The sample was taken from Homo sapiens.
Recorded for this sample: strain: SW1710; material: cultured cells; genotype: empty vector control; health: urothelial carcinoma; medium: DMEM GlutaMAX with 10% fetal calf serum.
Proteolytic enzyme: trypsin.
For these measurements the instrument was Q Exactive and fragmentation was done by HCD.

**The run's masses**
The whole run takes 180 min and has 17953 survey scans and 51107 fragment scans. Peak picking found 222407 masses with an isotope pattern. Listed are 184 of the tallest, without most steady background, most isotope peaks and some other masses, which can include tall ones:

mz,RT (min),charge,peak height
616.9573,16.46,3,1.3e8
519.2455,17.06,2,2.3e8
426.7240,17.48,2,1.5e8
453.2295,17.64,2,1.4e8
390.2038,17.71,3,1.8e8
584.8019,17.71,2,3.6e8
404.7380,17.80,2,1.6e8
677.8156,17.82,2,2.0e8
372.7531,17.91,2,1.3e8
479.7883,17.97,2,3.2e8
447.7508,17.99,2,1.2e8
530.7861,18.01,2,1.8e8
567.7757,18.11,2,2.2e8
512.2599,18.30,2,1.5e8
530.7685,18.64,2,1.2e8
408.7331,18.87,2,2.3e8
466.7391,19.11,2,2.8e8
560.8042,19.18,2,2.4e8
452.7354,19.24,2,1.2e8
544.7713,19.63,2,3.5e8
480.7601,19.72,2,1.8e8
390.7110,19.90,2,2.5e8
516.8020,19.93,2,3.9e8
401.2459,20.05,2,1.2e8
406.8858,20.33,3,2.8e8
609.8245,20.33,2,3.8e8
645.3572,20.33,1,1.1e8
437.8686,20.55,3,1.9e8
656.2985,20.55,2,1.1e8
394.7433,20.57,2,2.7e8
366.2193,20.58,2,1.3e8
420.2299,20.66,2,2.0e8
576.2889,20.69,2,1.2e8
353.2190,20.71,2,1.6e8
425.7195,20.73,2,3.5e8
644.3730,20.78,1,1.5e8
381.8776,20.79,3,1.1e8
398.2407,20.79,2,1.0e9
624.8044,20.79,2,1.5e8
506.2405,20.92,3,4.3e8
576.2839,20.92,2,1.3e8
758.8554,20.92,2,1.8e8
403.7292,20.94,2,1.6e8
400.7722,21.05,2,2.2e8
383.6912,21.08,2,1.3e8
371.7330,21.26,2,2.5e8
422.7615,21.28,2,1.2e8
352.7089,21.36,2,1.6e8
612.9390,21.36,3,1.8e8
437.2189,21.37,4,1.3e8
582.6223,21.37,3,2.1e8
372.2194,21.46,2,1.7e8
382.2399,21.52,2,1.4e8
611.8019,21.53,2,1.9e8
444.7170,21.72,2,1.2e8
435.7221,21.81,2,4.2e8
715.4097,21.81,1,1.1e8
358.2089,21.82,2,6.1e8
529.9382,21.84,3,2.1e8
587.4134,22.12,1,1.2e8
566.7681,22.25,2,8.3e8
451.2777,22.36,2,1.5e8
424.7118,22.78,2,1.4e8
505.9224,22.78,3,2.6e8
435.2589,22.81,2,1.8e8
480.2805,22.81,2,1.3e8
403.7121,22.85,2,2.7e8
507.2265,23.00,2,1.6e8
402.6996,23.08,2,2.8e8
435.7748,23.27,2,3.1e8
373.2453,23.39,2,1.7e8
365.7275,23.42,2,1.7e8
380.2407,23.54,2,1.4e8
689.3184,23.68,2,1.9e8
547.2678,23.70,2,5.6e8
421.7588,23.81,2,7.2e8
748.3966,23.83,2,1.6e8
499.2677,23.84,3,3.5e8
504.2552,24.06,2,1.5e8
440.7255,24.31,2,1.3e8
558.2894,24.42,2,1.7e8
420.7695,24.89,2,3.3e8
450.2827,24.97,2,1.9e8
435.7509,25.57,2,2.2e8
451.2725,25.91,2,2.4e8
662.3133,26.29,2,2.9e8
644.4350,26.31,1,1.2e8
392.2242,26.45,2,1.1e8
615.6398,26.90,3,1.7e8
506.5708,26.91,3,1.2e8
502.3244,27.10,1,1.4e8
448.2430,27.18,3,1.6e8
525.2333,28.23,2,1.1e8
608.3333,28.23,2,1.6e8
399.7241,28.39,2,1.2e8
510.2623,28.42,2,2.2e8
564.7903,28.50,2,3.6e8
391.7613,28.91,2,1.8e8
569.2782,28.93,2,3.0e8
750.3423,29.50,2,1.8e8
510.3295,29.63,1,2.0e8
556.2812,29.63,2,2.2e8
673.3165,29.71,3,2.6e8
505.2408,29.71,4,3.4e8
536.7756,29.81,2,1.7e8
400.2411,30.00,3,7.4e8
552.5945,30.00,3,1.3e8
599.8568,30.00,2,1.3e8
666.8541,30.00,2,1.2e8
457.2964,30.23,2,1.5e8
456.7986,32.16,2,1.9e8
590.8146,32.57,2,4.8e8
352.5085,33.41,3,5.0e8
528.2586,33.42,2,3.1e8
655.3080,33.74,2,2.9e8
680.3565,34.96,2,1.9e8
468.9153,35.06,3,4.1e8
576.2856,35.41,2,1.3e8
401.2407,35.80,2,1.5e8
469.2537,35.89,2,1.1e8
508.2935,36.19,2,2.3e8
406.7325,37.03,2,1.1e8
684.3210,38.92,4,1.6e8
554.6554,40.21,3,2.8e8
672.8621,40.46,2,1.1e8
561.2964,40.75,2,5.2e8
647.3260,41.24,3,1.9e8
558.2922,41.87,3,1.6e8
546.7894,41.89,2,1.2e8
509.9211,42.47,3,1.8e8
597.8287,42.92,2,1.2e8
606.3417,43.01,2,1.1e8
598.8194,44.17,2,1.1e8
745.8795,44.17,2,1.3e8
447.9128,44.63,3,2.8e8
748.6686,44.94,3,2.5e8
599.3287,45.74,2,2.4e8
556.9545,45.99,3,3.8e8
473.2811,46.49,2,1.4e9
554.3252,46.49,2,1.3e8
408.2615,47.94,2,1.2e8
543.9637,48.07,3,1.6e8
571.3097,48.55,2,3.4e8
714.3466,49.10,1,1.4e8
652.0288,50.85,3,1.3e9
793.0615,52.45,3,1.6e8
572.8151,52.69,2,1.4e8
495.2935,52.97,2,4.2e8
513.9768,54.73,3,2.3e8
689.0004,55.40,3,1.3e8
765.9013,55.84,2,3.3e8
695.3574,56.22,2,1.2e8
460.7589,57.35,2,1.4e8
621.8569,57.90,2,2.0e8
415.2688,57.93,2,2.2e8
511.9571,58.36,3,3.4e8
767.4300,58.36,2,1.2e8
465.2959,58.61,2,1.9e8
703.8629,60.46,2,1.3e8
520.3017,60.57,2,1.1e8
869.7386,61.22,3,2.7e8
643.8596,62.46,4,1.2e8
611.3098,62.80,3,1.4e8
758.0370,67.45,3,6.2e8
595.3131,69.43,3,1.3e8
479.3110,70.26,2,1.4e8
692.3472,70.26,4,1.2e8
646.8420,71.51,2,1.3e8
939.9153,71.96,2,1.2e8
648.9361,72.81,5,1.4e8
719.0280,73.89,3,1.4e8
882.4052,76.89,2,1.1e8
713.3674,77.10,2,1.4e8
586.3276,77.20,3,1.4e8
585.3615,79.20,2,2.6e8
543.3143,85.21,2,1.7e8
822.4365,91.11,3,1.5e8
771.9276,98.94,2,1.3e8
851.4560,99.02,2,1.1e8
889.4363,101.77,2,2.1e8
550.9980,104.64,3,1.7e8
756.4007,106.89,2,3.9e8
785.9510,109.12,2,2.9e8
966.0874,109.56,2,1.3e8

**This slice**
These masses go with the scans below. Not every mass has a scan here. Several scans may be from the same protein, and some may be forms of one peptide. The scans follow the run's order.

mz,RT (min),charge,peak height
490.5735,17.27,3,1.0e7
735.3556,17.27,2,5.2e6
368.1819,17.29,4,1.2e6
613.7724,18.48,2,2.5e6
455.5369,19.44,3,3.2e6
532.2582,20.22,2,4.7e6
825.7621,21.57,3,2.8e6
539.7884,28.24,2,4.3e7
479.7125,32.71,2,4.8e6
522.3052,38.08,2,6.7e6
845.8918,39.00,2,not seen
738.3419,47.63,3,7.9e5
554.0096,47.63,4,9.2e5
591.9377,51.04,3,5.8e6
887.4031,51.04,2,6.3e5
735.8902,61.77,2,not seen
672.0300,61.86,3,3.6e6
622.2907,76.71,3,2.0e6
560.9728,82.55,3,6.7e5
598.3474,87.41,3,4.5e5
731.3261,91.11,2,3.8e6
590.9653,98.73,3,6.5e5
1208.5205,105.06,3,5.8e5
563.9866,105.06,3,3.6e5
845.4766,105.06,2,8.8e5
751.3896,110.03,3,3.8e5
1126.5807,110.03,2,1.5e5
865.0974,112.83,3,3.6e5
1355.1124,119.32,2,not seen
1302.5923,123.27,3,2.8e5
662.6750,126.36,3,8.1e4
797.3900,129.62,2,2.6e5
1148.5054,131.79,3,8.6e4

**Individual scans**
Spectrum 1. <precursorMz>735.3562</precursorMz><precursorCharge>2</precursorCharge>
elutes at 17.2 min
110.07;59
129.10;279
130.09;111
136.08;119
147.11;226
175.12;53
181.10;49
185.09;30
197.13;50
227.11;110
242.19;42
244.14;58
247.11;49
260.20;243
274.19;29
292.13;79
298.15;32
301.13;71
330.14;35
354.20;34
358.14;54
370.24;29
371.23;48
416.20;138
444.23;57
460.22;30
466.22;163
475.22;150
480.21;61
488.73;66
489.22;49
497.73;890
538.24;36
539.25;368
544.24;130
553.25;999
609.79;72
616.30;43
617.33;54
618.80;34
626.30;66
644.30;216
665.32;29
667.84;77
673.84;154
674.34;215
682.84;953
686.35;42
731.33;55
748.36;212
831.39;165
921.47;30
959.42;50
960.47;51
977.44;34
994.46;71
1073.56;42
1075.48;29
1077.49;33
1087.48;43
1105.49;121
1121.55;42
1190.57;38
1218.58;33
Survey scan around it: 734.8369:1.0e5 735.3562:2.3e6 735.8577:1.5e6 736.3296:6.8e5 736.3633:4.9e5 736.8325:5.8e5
Leading candidate: SRAEAESWYRSK [good, 90%]
What each peak is: 682.84 [y11-H2O++], 129.10 [y1-H2O], 147.11 [y1], 644.30 [b6], 136.08 [imm(Y)], 130.09 [y1-NH3], 227.11 [b2-NH3], 609.79 [b10-H2O++], 244.14 [b2], 444.23 [b4], 731.33 [b7], 616.30 [a6], 618.80 [b10++], 1218.58 [b10-H2O], 298.15 [b3-NH3]

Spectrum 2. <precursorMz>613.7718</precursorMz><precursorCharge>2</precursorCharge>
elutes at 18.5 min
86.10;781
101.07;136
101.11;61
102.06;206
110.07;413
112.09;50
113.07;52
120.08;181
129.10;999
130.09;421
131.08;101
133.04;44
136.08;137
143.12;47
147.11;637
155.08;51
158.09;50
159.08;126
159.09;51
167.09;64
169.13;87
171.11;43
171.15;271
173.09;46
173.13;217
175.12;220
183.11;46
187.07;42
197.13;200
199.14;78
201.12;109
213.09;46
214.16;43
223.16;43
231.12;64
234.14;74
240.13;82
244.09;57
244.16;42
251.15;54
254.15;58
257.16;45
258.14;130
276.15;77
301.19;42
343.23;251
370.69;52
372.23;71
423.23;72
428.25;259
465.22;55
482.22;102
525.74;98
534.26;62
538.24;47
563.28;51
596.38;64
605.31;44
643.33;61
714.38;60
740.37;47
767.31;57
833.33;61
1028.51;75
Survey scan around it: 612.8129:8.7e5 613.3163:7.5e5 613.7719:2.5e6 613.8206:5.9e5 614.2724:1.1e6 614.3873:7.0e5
Leading candidate: ASLM(+57.02)NDDFEK [fair, 75%] / another sequence or form [speculative, 25%]
What each peak is: 129.10 [y1-H2O], 86.10 [imm(L/I)], 147.11 [y1], 130.09 [y1-NH3], 102.06 [imm(E)], 120.08 [imm(F)], 258.14 [y2-H2O], 159.08 [b2], 131.08 [a2], 525.74 [y8-H2O++], 276.15 [y2], 423.23 [y3], 101.11 [imm(K)], 254.15 [b3-H2O], 767.31 [y6], 538.24 [y4], 244.16 [a3]

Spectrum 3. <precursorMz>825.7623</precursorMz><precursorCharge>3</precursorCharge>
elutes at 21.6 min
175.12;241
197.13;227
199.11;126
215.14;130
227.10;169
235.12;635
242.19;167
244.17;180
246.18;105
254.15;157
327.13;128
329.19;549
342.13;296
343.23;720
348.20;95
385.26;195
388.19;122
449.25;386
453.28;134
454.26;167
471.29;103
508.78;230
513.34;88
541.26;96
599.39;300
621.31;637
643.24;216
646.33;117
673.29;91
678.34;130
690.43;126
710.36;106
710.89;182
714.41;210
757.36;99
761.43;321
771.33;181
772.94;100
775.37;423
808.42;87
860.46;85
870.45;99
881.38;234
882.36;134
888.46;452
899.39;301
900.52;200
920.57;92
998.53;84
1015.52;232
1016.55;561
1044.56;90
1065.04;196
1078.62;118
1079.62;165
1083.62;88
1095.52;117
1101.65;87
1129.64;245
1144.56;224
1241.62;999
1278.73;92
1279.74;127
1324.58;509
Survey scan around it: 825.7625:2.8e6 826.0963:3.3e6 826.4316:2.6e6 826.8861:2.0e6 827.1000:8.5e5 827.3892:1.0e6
Leading candidate: AAWDVEWAVLKC(+57.02)RLEQLEEK at M+2 [tentative, 55%] / another sequence or form [tentative, 45%]
What each peak is: 888.46 [y7], 775.37 [y6], 1015.52 [y16++], 388.19 [y6++], 646.33 [y5], 870.45 [y7-H2O], 757.36 [y6-H2O], 1044.56 [y8]

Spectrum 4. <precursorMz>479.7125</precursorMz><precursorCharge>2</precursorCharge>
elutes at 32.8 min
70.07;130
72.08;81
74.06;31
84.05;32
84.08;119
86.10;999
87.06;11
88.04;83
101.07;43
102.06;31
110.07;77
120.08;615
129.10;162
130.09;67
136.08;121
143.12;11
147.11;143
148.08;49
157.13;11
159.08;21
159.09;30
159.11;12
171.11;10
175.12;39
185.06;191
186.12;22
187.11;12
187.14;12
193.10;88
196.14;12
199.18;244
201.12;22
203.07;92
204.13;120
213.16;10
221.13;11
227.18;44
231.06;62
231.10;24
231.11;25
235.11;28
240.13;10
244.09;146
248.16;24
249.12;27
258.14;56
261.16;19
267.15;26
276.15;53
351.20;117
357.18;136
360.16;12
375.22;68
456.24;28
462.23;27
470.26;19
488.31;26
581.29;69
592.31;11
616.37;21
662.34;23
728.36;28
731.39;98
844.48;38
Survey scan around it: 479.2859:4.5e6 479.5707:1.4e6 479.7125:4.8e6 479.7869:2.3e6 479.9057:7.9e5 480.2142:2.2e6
Leading candidate: DDFTEFGK [firm, 99%]
What each peak is: 120.08 [imm(F)], 129.10 [y1-H2O], 147.11 [y1], 204.13 [y2], 84.08 [imm(K-NH3)], 351.20 [y3], 203.07 [a2], 88.04 [a1], 581.29 [y5], 130.09 [y1-NH3], 231.06 [b2], 84.05 [imm(E-H2O)], 102.06 [imm(E)], 74.06 [imm(T)], 728.36 [y6], 462.23 [y4-H2O], 186.12 [y2-H2O], 187.11 [y2-NH3]

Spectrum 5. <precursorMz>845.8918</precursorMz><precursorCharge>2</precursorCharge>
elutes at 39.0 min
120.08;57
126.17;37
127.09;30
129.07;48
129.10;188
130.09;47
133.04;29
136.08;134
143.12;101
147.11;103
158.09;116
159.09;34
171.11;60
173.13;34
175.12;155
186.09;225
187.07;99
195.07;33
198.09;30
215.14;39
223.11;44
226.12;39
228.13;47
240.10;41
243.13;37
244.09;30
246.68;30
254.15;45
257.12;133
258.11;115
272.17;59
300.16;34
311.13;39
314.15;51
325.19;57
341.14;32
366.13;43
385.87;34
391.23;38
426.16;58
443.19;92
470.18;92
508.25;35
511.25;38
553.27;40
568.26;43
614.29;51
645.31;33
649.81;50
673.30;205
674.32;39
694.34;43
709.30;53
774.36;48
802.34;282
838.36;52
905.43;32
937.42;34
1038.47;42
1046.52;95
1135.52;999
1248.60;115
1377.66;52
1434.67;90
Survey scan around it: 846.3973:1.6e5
Leading candidate: NAAGELPTVEC(+57.02)YNPR [good, 90%]
What each peak is: 1135.52 [y9], 186.09 [b2], 175.12 [y1], 136.08 [imm(Y)], 257.12 [b3], 158.09 [a2], 258.11 [internal-AGE], 1248.60 [y10], 187.07 [internal-GE], 443.19 [b5], 1434.67 [y12], 272.17 [y2], 426.16 [b5-NH3], 709.30 [y5], 838.36 [y6], 1377.66 [y11], 314.15 [b4], 129.07 [internal-AG], 568.26 [y9++], 1038.47 [y8], 240.10 [b3-NH3], 215.14 [internal-EL-CO], 243.13 [internal-EL], 300.16 [internal-GEL], 937.42 [y7], 133.04 [imm(C(cam))]

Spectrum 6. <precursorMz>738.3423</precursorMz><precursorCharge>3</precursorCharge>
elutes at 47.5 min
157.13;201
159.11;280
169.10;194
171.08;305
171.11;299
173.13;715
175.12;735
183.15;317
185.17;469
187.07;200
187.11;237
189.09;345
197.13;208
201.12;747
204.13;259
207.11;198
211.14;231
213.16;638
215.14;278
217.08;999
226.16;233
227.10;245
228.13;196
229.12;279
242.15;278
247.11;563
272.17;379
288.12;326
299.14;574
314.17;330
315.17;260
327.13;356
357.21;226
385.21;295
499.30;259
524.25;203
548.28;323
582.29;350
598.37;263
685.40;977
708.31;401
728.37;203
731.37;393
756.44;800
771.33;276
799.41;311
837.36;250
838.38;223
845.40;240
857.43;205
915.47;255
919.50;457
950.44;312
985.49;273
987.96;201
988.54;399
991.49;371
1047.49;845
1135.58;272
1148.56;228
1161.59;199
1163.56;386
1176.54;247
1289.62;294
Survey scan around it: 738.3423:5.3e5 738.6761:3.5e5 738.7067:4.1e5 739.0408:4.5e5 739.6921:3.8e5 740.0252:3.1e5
Leading candidate: TDAFSQHHLEPLEC(+57.02)PFER [firm, 99%]
What each peak is: 217.08 [b2], 1047.49 [y8], 175.12 [y1], 708.31 [y5], 189.09 [a2], 288.12 [b3], 548.28 [y4], 950.44 [y7], 1289.62 [y10], 837.36 [y6], 1176.54 [y9], 524.25 [y8++]

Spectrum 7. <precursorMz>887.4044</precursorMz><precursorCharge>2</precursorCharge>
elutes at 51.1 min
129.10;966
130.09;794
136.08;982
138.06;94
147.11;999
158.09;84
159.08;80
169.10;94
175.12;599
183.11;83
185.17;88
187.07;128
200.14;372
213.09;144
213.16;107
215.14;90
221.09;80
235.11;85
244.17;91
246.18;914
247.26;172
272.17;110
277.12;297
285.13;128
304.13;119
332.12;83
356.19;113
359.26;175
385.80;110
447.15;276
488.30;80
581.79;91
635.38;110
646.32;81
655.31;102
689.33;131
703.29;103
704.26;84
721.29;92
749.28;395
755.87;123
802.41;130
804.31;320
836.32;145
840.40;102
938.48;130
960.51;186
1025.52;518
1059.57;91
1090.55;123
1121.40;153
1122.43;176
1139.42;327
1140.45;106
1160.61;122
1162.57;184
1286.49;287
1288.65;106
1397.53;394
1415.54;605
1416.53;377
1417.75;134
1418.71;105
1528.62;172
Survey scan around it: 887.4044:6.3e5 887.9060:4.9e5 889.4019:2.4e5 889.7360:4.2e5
Leading candidate: EGYDFHSSSEFEIVK [firm, 99%]
What each peak is: 147.11 [y1], 136.08 [imm(Y)], 129.10 [y1-H2O], 246.18 [y2], 130.09 [y1-NH3], 1415.54 [b12], 1025.52 [y9], 749.28 [b6], 1397.53 [b12-H2O], 1139.42 [b10], 277.12 [internal-EF], 1286.49 [b11], 447.15 [b4-H2O], 1162.57 [y10], 359.26 [y3], 1528.62 [b13], 1121.40 [b10-H2O], 836.32 [b7], 938.48 [y8], 285.13 [internal-FH], 187.07 [b2], 635.38 [y5], 213.16 [internal-IV], 655.31 [y11++], 581.79 [y10++], 185.17 [internal-IV-CO], 332.12 [b3-H2O], 646.32 [y11-H2O++], 488.30 [y4], 159.08 [a2], 221.09 [internal-GY]

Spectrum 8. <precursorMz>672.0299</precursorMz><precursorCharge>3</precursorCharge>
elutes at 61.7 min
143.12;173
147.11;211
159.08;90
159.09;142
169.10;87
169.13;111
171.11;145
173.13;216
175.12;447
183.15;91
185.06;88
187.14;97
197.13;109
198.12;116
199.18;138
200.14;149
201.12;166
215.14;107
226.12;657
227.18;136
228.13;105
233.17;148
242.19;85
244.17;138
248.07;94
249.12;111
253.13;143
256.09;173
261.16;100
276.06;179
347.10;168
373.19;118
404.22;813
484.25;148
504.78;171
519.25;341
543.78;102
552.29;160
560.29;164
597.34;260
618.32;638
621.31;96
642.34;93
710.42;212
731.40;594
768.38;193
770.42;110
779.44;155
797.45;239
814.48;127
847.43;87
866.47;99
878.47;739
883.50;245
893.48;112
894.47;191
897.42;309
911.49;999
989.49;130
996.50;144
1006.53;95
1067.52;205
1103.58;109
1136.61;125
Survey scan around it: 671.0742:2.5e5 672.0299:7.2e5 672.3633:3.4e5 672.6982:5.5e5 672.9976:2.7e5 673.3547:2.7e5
Leading candidate: RPTELLSNPQFIVDGATR [firm, 99%]
What each peak is: 911.49 [b8], 404.22 [y4], 878.47 [y8], 226.12 [internal-PQ], 618.32 [y6], 731.40 [y7], 175.12 [y1], 519.25 [y5], 597.34 [b5], 883.50 [a8], 797.45 [b7], 173.13 [internal-LS-CO], 710.42 [b6], 894.47 [b8-NH3], 504.78 [b9++], 201.12 [internal-LS], 560.29 [b10-NH3++], 552.29 [y10++], 779.44 [b7-H2O], 233.17 [internal-FI-CO], 484.25 [b4], 199.18 [internal-LL-CO], 227.18 [internal-LL], 1136.61 [b10], 373.19 [internal-PQF], 198.12 [internal-PQ-CO], 893.48 [b8-H2O], 1103.58 [y10], 543.78 [y10-NH3++], 261.16 [internal-FI], 1006.53 [y9], 642.34 [b11++]

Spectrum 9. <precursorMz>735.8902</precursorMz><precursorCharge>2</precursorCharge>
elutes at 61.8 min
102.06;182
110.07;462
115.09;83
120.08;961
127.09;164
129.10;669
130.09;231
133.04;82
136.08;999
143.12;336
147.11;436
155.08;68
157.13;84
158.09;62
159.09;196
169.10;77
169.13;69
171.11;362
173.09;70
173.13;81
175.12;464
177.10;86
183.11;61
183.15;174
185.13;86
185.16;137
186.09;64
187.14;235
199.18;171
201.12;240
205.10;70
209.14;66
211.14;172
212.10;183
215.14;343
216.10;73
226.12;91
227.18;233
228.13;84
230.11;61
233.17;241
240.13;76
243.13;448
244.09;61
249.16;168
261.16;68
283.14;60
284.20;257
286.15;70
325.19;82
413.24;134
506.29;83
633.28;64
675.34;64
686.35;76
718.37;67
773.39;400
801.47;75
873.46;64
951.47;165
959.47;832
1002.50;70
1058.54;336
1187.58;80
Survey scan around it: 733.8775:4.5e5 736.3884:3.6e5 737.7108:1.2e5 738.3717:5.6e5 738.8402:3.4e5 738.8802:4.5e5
Leading candidate: GILEVWSTQQGPR [firm, 99%]
What each peak is: 959.47 [y8], 175.12 [y1], 773.39 [y7], 171.11 [b2], 143.12 [a2], 1058.54 [y9], 284.20 [b3], 159.09 [imm(W)], 102.06 [imm(E)], 413.24 [b4], 1187.58 [y10], 686.35 [y6], 158.09 [y1-NH3], 283.14 [internal-QGP]

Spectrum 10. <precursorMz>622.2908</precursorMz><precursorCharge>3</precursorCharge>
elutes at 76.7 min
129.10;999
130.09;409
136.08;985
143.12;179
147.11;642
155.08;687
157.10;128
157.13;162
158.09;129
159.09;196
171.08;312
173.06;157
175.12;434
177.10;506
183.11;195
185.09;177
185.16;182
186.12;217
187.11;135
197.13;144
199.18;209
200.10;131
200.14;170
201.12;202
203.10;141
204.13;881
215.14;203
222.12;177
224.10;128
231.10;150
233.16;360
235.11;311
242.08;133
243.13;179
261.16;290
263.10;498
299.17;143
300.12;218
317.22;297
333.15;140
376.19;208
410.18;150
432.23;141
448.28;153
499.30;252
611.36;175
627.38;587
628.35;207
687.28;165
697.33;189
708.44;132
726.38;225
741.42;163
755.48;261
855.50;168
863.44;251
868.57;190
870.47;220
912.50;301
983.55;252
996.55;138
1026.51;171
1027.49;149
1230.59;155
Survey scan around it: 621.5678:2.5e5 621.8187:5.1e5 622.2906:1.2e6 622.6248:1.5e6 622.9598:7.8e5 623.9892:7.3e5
Leading candidate: GPSTEYGFYHDFFLGK [firm, 99%]
What each peak is: 129.10 [y1-H2O], 136.08 [imm(Y)], 204.13 [y2], 155.08 [b2], 147.11 [y1], 130.09 [y1-NH3], 317.22 [y3], 863.44 [y7], 726.38 [y6], 186.12 [y2-H2O], 697.33 [y11++], 611.36 [y5], 1026.51 [y8], 1230.59 [y10], 432.23 [y7++], 187.11 [y2-NH3], 224.10 [b3-H2O]

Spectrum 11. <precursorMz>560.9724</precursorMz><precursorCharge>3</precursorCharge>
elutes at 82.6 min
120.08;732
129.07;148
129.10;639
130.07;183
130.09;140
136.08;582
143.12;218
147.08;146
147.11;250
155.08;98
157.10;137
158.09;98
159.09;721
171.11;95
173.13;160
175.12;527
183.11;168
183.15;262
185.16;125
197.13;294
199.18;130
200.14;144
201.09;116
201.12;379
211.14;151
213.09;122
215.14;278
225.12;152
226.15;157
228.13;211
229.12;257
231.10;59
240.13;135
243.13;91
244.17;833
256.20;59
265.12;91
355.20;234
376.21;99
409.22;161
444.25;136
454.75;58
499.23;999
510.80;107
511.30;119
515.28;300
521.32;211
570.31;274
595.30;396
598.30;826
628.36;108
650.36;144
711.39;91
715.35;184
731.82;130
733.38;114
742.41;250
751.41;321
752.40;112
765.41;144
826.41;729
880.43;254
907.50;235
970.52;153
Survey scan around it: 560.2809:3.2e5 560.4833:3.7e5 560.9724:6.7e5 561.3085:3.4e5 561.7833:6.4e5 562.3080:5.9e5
Leading candidate: (-17.03)-QLQELRRLEEEVR [tentative, 60%] / another sequence or form [tentative, 40%]
What each peak is: 175.12 [y1], 595.30 [b5], 751.41 [b6], 197.13 [a2], 907.50 [b7], 225.12 [b2], 511.30 [b8++ isotope], 510.80 [b8++], 376.21 [b6++], 158.09 [y1-NH3]

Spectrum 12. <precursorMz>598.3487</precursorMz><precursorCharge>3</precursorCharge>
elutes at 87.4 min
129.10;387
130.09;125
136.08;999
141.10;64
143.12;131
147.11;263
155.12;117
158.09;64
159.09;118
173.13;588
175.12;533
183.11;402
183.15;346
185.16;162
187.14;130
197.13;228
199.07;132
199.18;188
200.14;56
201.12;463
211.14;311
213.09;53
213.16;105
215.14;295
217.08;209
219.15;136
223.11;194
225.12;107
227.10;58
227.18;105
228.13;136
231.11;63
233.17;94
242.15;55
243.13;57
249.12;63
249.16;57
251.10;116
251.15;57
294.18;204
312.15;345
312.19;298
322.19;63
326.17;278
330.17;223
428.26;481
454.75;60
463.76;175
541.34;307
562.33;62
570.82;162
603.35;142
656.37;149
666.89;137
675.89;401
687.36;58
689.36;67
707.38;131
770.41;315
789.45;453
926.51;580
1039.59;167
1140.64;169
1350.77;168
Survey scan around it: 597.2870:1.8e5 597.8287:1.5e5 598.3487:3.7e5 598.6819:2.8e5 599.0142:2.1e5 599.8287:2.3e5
Leading candidate: LSEIPLTLHSVSELVR [good, 90%]
What each peak is: 173.13 [a2], 926.51 [y8], 175.12 [y1], 201.12 [b2], 789.45 [y7], 183.11 [b2-H2O], 675.89 [y12++], 312.15 [b3-H2O], 312.19 [internal-PLT], 330.17 [b3], 294.18 [internal-PLT-H2O], 463.76 [y8++], 1140.64 [y10], 1350.77 [y12], 1039.59 [y9], 570.82 [y10++], 603.35 [y5], 666.89 [y12-H2O++], 158.09 [y1-NH3], 562.33 [internal-PLTLH], 454.75 [y8-H2O++]

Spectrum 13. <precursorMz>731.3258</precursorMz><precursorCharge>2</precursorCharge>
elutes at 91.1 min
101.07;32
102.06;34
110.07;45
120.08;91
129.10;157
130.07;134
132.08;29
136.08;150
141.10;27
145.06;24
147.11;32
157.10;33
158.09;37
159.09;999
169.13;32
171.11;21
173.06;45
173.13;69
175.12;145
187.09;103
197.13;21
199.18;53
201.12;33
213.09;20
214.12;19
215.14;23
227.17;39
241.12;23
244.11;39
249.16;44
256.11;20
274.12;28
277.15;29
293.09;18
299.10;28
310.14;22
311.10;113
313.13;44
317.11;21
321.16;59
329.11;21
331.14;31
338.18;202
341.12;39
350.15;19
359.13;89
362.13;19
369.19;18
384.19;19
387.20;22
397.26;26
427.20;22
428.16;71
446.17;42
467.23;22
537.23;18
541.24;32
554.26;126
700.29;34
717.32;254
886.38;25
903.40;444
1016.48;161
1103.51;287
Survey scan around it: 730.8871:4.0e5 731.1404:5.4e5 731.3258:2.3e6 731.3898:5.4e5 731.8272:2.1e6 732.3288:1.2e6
Leading candidate: DGWSLWYSEYR [firm, 99%]
What each peak is: 159.09 [imm(W)], 903.40 [y6], 1103.51 [y8], 717.32 [y5], 338.18 [y2], 1016.48 [y7], 136.08 [imm(Y)], 175.12 [y1], 554.26 [y4], 359.13 [b3], 428.16 [b4-H2O], 173.13 [internal-SL-CO], 321.16 [y2-NH3], 173.06 [b2], 446.17 [b4], 244.11 [internal-GW], 341.12 [b3-H2O], 158.09 [y1-NH3], 102.06 [imm(E)], 700.29 [y5-NH3], 201.12 [internal-SL], 541.24 [b5-H2O], 331.14 [a3], 274.12 [internal-WS], 886.38 [y6-NH3], 145.06 [a2], 387.20 [internal-WSL], 467.23 [y3], 256.11 [internal-WS-H2O], 350.15 [internal-WY], 369.19 [internal-WSL-H2O], 537.23 [y4-NH3]

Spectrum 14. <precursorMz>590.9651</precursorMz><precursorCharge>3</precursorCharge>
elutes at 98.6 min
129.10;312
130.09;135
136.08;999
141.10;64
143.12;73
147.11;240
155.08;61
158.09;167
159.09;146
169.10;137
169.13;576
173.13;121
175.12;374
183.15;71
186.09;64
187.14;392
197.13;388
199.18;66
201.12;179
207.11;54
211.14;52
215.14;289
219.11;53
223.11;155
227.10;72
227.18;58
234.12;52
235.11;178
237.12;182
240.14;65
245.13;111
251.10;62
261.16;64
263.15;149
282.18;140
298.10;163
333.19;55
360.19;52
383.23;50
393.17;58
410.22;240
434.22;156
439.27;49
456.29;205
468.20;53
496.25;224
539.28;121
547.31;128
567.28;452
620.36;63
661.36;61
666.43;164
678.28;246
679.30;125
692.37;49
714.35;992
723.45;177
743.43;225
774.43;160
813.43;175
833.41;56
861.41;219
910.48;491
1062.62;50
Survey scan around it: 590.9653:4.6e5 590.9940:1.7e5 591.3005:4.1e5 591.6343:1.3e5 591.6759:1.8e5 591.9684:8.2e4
Leading candidate: HC(+57.02)LGVFFPVFAYASR [firm, 99%]
What each peak is: 136.08 [imm(Y)], 714.35 [b6], 910.48 [y8], 567.28 [b5], 175.12 [y1], 496.25 [y4], 861.41 [b7], 813.43 [y7], 158.09 [y1-NH3], 298.10 [b2], 539.28 [a5], 245.13 [y2-NH3], 393.17 [b3-H2O], 833.41 [a7], 333.19 [y3], 468.20 [b4]

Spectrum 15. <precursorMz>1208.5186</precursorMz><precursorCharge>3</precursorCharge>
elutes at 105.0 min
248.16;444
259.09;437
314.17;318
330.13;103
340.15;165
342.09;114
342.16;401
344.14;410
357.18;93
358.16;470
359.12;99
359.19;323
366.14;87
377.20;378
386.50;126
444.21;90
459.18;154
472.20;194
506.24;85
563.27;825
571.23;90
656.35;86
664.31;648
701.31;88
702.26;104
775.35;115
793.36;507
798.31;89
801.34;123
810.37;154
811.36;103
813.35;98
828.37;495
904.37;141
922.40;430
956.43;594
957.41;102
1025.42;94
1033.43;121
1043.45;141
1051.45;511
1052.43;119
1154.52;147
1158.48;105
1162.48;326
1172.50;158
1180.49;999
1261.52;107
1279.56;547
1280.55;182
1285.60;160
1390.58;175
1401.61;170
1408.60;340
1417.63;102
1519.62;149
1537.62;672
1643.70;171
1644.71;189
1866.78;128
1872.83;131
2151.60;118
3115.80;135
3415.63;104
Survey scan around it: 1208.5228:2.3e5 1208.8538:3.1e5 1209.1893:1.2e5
Leading candidate: ADIDNK(+43.01)EQSELDQDLDDVEEVEEEETGEETK [tentative, 40%] / another sequence or form [tentative, 60%]
What each peak is: 1180.49 [y10], 563.27 [y5], 1537.62 [y13], 664.31 [y6], 1279.56 [y11], 1051.45 [y9], 793.36 [y7], 358.16 [internal-ELD], 248.16 [y2], 259.09 [internal-EE], 922.40 [y8], 344.14 [internal-DID], 377.20 [y3], 1408.60 [y12], 1162.48 [y10-H2O], 359.19 [y3-H2O], 472.20 [internal-LDQD], 1644.71 [b14], 1390.58 [y12-H2O], 1401.61 [b12], 340.15 [internal-ELD-H2O], 459.18 [internal-DLDD], 1519.62 [y13-H2O], 904.37 [y8-H2O], 1872.83 [b16], 1866.78 [y16], 1033.43 [y9-H2O], 775.35 [y7-H2O], 1261.52 [y11-H2O], 811.36 [b7-H2O], 330.13 [internal-DDV], 359.12 [internal-DQD], 357.18 [internal-LDQ], 701.31 [b12++], 506.24 [y4]

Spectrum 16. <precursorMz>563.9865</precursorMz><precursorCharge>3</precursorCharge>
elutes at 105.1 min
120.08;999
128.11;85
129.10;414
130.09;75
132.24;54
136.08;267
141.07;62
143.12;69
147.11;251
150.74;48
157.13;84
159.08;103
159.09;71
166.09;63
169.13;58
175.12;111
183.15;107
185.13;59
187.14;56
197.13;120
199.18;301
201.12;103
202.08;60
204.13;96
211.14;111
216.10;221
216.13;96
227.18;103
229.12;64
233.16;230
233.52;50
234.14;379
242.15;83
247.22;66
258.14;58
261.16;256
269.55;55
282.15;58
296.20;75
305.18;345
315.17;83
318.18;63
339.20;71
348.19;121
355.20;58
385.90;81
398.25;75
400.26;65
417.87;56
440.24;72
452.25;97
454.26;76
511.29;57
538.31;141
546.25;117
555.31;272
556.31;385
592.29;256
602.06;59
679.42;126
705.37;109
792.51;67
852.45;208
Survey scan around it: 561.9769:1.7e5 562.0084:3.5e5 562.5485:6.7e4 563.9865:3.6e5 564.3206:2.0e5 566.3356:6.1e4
Leading candidate: ISNIPSLIFLDATTGK [firm, 99%]
What each peak is: 120.08 [imm(F)], 129.10 [y1-H2O], 305.18 [y3], 592.29 [y6], 147.11 [y1], 852.45 [y8], 705.37 [y7], 201.12 [b2], 204.13 [y2], 315.17 [b3], 130.09 [y1-NH3]

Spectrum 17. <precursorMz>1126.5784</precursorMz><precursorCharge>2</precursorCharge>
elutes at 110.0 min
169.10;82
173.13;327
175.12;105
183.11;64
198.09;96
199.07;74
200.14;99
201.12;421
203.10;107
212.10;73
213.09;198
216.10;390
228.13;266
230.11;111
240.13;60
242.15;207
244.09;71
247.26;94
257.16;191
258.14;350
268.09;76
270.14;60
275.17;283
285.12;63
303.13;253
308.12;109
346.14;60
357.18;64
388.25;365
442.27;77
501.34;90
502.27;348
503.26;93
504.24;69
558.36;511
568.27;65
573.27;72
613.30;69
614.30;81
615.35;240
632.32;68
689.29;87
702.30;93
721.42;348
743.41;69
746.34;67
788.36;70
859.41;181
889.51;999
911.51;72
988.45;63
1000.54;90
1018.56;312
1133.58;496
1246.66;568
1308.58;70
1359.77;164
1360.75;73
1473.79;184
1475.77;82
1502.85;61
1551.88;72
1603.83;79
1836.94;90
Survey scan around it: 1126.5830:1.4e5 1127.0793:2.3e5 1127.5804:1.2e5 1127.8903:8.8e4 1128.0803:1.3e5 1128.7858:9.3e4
Leading candidate: SLSQSFENLLDEPAYGLIQK [firm, 99%]
What each peak is: 889.51 [y8], 1246.66 [y11], 558.36 [y5], 1133.58 [y10], 201.12 [b2], 216.10 [internal-SQ], 388.25 [y3], 258.14 [y2-NH3], 721.42 [y6], 173.13 [a2], 1018.56 [y9], 275.17 [y2], 228.13 [internal-NL], 303.13 [internal-SQS], 615.35 [internal-PAYGLI], 242.15 [internal-IQ], 257.16 [y2-H2O], 1473.79 [y13], 200.14 [internal-NL-CO], 198.09 [internal-SQ-H2O], 1000.54 [y9-H2O], 1836.94 [y16], 501.34 [y4], 169.10 [internal-PA], 244.09 [internal-EN], 504.24 [internal-FENL], 183.11 [b2-H2O], 357.18 [internal-ENL], 285.12 [internal-SQS-H2O], 270.14 [b3-H2O]

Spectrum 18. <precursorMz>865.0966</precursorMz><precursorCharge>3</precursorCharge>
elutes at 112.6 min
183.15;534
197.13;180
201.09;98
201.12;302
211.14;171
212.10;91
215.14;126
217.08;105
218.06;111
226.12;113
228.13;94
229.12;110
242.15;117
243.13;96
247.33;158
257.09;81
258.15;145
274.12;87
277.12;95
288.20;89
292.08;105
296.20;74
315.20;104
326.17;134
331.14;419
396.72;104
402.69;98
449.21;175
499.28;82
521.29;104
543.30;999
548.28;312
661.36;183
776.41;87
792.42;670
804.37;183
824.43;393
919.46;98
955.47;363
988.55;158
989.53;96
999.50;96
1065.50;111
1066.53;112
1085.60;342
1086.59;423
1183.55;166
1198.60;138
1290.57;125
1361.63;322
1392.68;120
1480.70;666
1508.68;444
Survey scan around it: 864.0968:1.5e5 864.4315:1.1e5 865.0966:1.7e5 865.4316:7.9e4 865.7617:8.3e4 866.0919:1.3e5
Leading candidate: C(+57.02)LQ(-17.03)SGTLFRDEAFPPVPQSLGYK [speculative, 35%] / another sequence or form [fair, 65%]
What each peak is: 543.30 [y10++], 792.42 [y7], 1480.70 [a13], 1508.68 [b13], 1085.60 [y10], 1361.63 [b12], 988.55 [y9], 258.15 [internal-SLG], 1290.57 [b11], 396.72 [y7++], 274.12 [b2]

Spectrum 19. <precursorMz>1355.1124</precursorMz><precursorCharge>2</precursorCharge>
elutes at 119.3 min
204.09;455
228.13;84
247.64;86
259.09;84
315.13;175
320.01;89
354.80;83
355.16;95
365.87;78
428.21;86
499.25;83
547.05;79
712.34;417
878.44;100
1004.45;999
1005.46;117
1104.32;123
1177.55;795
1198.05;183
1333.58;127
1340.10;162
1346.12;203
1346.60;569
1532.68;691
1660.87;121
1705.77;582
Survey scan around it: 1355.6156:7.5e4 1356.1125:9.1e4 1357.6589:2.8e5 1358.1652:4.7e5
Leading candidate: GQELAFPLSPDWQVDYESYTWR with a sodium ion in place of a proton (+21.982 Da); the site is not settled [tentative, 40%] / another sequence or form [tentative, 60%]
What each peak is: 1004.45 [y7], 1177.55 [b11], 1532.68 [y11], 1705.77 [b15], 1346.60 [y10], 712.34 [y5], 1346.12 [precursor-H2O++], 1198.05 [y19++], 315.13 [b3], 428.21 [b4], 228.13 [internal-QV], 499.25 [b5]

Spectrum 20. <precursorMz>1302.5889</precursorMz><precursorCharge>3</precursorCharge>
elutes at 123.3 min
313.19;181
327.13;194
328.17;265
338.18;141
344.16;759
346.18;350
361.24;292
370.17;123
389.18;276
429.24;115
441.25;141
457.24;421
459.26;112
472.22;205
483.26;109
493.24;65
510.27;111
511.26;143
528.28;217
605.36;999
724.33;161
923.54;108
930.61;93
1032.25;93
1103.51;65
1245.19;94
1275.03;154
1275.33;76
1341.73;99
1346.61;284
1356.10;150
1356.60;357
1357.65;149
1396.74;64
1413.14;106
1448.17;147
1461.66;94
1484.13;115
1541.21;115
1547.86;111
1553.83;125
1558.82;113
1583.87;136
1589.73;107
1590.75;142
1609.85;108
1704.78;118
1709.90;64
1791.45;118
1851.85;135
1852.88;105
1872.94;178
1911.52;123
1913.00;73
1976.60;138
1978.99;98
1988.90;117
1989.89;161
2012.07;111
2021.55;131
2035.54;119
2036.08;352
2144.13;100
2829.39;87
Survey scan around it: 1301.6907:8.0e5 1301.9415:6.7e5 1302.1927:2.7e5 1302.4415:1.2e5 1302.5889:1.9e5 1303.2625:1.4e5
Leading candidate: YSN(+0.98)EDTLSVALPYFWEHFDKDGWSLWYSEYR at M+1 [tentative, 55%] / YSNEDTLSVALPYFWEHFDKDGWSLWYSEYR at M+2 [speculative, 35%]
The extra dalton could be deamidation or an isotope peak.
What each peak is for the leading candidate: 1356.60 [y20++ isotope], 1346.61 [y10], 1989.89 [y15 isotope], 1356.10 [y20++], 1448.17 [y22++], 338.18 [y2], 1851.85 [y14], 1704.78 [y13], 1988.90 [y15], 1541.21 [y24++], 1589.73 [y12], 1461.66 [y11], 1103.51 [y8]

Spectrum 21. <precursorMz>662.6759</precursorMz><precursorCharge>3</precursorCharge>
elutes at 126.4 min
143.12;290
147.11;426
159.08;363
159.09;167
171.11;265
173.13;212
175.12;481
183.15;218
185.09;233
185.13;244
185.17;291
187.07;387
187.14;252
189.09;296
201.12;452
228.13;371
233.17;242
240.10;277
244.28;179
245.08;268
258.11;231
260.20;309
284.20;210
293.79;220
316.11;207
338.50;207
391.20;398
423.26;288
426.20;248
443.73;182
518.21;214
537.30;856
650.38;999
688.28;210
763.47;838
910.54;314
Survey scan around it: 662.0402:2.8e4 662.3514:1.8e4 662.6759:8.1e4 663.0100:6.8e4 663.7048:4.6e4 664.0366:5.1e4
Leading candidate: STTTAEDIEQFLLNYLK [firm, 99%]
What each peak is: 650.38 [y5], 537.30 [y4], 763.47 [y6], 147.11 [y1], 391.20 [internal-LNY], 910.54 [y7], 260.20 [y2], 189.09 [b2], 423.26 [y3], 688.28 [b7-H2O], 316.11 [internal-AED]

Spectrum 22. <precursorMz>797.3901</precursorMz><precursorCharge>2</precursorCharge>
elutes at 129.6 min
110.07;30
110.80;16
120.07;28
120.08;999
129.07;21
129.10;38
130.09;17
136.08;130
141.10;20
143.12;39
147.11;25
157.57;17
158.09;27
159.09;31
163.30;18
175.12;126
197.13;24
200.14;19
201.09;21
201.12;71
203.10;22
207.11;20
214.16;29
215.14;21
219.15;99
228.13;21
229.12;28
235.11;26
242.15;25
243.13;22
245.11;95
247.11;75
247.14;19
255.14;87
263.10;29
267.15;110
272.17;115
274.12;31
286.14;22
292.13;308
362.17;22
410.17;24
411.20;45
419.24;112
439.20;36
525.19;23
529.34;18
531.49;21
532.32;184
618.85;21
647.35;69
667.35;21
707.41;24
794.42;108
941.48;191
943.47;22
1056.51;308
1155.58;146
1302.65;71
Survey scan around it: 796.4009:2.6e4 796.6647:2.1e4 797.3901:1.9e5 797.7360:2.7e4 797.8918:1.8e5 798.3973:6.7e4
Leading candidate: SGFFVDFFDIFPR [firm, 99%]
What each peak is: 120.08 [imm(F)], 1056.51 [y8], 292.13 [b3], 941.48 [y7], 532.32 [y4], 1155.58 [y9], 175.12 [y1], 272.17 [y2], 419.24 [y3], 794.42 [y6], 219.15 [internal-FV-CO], 255.14 [y2-NH3], 1302.65 [y10], 201.12 [internal-DI-CO], 647.35 [y5], 411.20 [a4], 439.20 [b4], 274.12 [b3-H2O], 263.10 [internal-DF], 229.12 [internal-DI], 158.09 [y1-NH3], 235.11 [internal-DF-CO], 410.17 [internal-DFF], 362.17 [internal-FVD], 247.14 [internal-FV]

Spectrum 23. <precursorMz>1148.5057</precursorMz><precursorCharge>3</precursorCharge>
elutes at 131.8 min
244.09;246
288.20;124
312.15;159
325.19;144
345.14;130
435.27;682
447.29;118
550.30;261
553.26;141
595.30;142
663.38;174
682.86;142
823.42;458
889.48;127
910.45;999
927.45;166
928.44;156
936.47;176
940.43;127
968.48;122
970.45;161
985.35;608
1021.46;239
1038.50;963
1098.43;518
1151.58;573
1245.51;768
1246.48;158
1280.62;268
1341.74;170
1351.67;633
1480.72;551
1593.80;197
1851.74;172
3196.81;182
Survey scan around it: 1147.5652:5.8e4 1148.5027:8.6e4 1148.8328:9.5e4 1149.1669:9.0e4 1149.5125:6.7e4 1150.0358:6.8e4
Leading candidate: C(+57.02)FQ(-17.03)QDDAHIFC(+57.02)TTDQLEAEIQSC(+57.02)LDFLR [speculative, 35%] / C(+57.02)FQQ(-17.03)DDAHIFC(+57.02)TTDQLEAEIQSC(+57.02)LDFLR [speculative, 35%] / another sequence or form [speculative, 30%]
Localization is not certain.
What each peak is for the leading candidate: 910.45 [y7], 1038.50 [y8], 1245.51 [b10], 435.27 [y3], 1351.67 [y11], 985.35 [b8], 1151.58 [y9], 1480.72 [y12], 1098.43 [b9], 823.42 [y6], 1280.62 [y10], 550.30 [y4], 244.09 [internal-QD], 1021.46 [y8-NH3], 1593.80 [y13], 663.38 [y5], 345.14 [internal-TDQ], 288.20 [y2]

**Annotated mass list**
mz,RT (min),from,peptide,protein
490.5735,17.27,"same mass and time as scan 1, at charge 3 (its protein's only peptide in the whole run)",SRAEAESWYRSK,"KRT83 (or a close relative), a contaminant (rests on one peptide)"
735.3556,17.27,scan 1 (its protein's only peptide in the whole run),SRAEAESWYRSK,"KRT83 (or a close relative), a contaminant (rests on one peptide)"
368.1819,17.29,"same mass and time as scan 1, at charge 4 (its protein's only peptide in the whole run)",SRAEAESWYRSK,"KRT83 (or a close relative), a contaminant (rests on one peptide)"
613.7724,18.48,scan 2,ASLM(+57.02)NDDFEK (uncertain),"PACSIN2, if the peptide is right"
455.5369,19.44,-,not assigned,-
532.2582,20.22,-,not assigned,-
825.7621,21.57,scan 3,AAWDVEWAVLKC(+57.02)RLEQLEEK at M+2 (uncertain),"MTCL1, if the peptide is right"
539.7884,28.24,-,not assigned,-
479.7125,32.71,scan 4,DDFTEFGK,EIF3J
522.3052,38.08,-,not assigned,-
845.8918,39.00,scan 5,NAAGELPTVEC(+57.02)YNPR,KLHL13
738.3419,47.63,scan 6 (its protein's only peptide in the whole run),TDAFSQHHLEPLEC(+57.02)PFER,PAX8 (rests on one peptide)
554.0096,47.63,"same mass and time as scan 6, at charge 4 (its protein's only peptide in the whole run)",TDAFSQHHLEPLEC(+57.02)PFER,PAX8 (rests on one peptide)
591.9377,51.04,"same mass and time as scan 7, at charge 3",EGYDFHSSSEFEIVK,ACTR1A
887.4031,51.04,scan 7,EGYDFHSSSEFEIVK,ACTR1A
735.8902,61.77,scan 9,GILEVWSTQQGPR,RAB3GAP2
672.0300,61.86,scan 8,RPTELLSNPQFIVDGATR,CAPN1
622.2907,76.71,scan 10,GPSTEYGFYHDFFLGK,TARS2
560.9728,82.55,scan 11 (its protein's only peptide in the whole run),(-17.03)-QLQELRRLEEEVR (uncertain),"CCHCR1, if the peptide is right (rests on one peptide)"
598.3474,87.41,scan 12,LSEIPLTLHSVSELVR,BAZ1B
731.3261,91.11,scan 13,DGWSLWYSEYR,EEF1G
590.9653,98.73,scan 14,HC(+57.02)LGVFFPVFAYASR,NCAPG
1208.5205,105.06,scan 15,ADIDNK(+43.01)EQSELDQDLDDVEEVEEEETGEETK (only a guess),"NAP1L1, if the peptide is right"
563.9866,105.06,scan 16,ISNIPSLIFLDATTGK,NXN
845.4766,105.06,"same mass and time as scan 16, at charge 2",ISNIPSLIFLDATTGK,NXN
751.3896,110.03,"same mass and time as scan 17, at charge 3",SLSQSFENLLDEPAYGLIQK,a variant or close relative of TBC1D15
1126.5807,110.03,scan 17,SLSQSFENLLDEPAYGLIQK,a variant or close relative of TBC1D15
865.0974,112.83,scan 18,C(+57.02)LQ(-17.03)SGTLFRDEAFPPVPQSLGYK (only a guess),"CAPN1, if the peptide is right"
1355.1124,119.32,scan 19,GQELAFPLSPDWQVDYESYTWR with a sodium ion in place of a proton (+21.982 Da); the site is not settled (only a guess),"EEF1G, if the peptide is right"
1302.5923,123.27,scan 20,YSN(+0.98)EDTLSVALPYFWEHFDKDGWSLWYSEYR at M+1 (uncertain),EEF1G
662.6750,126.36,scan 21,STTTAEDIEQFLLNYLK,TTI1
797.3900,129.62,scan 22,SGFFVDFFDIFPR,VWA8
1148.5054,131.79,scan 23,C(+57.02)FQ(-17.03)QDDAHIFC(+57.02)TTDQLEAEIQSC(+57.02)LDFLR (only a guess),"TARS2, if the peptide is right"

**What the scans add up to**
- Scans 13 and 20: 2 peptides of Elongation factor 1-gamma (EEF1G, P26641). These scans cover residues 297-327 of its 437 residues. Scan 19 may belong here too.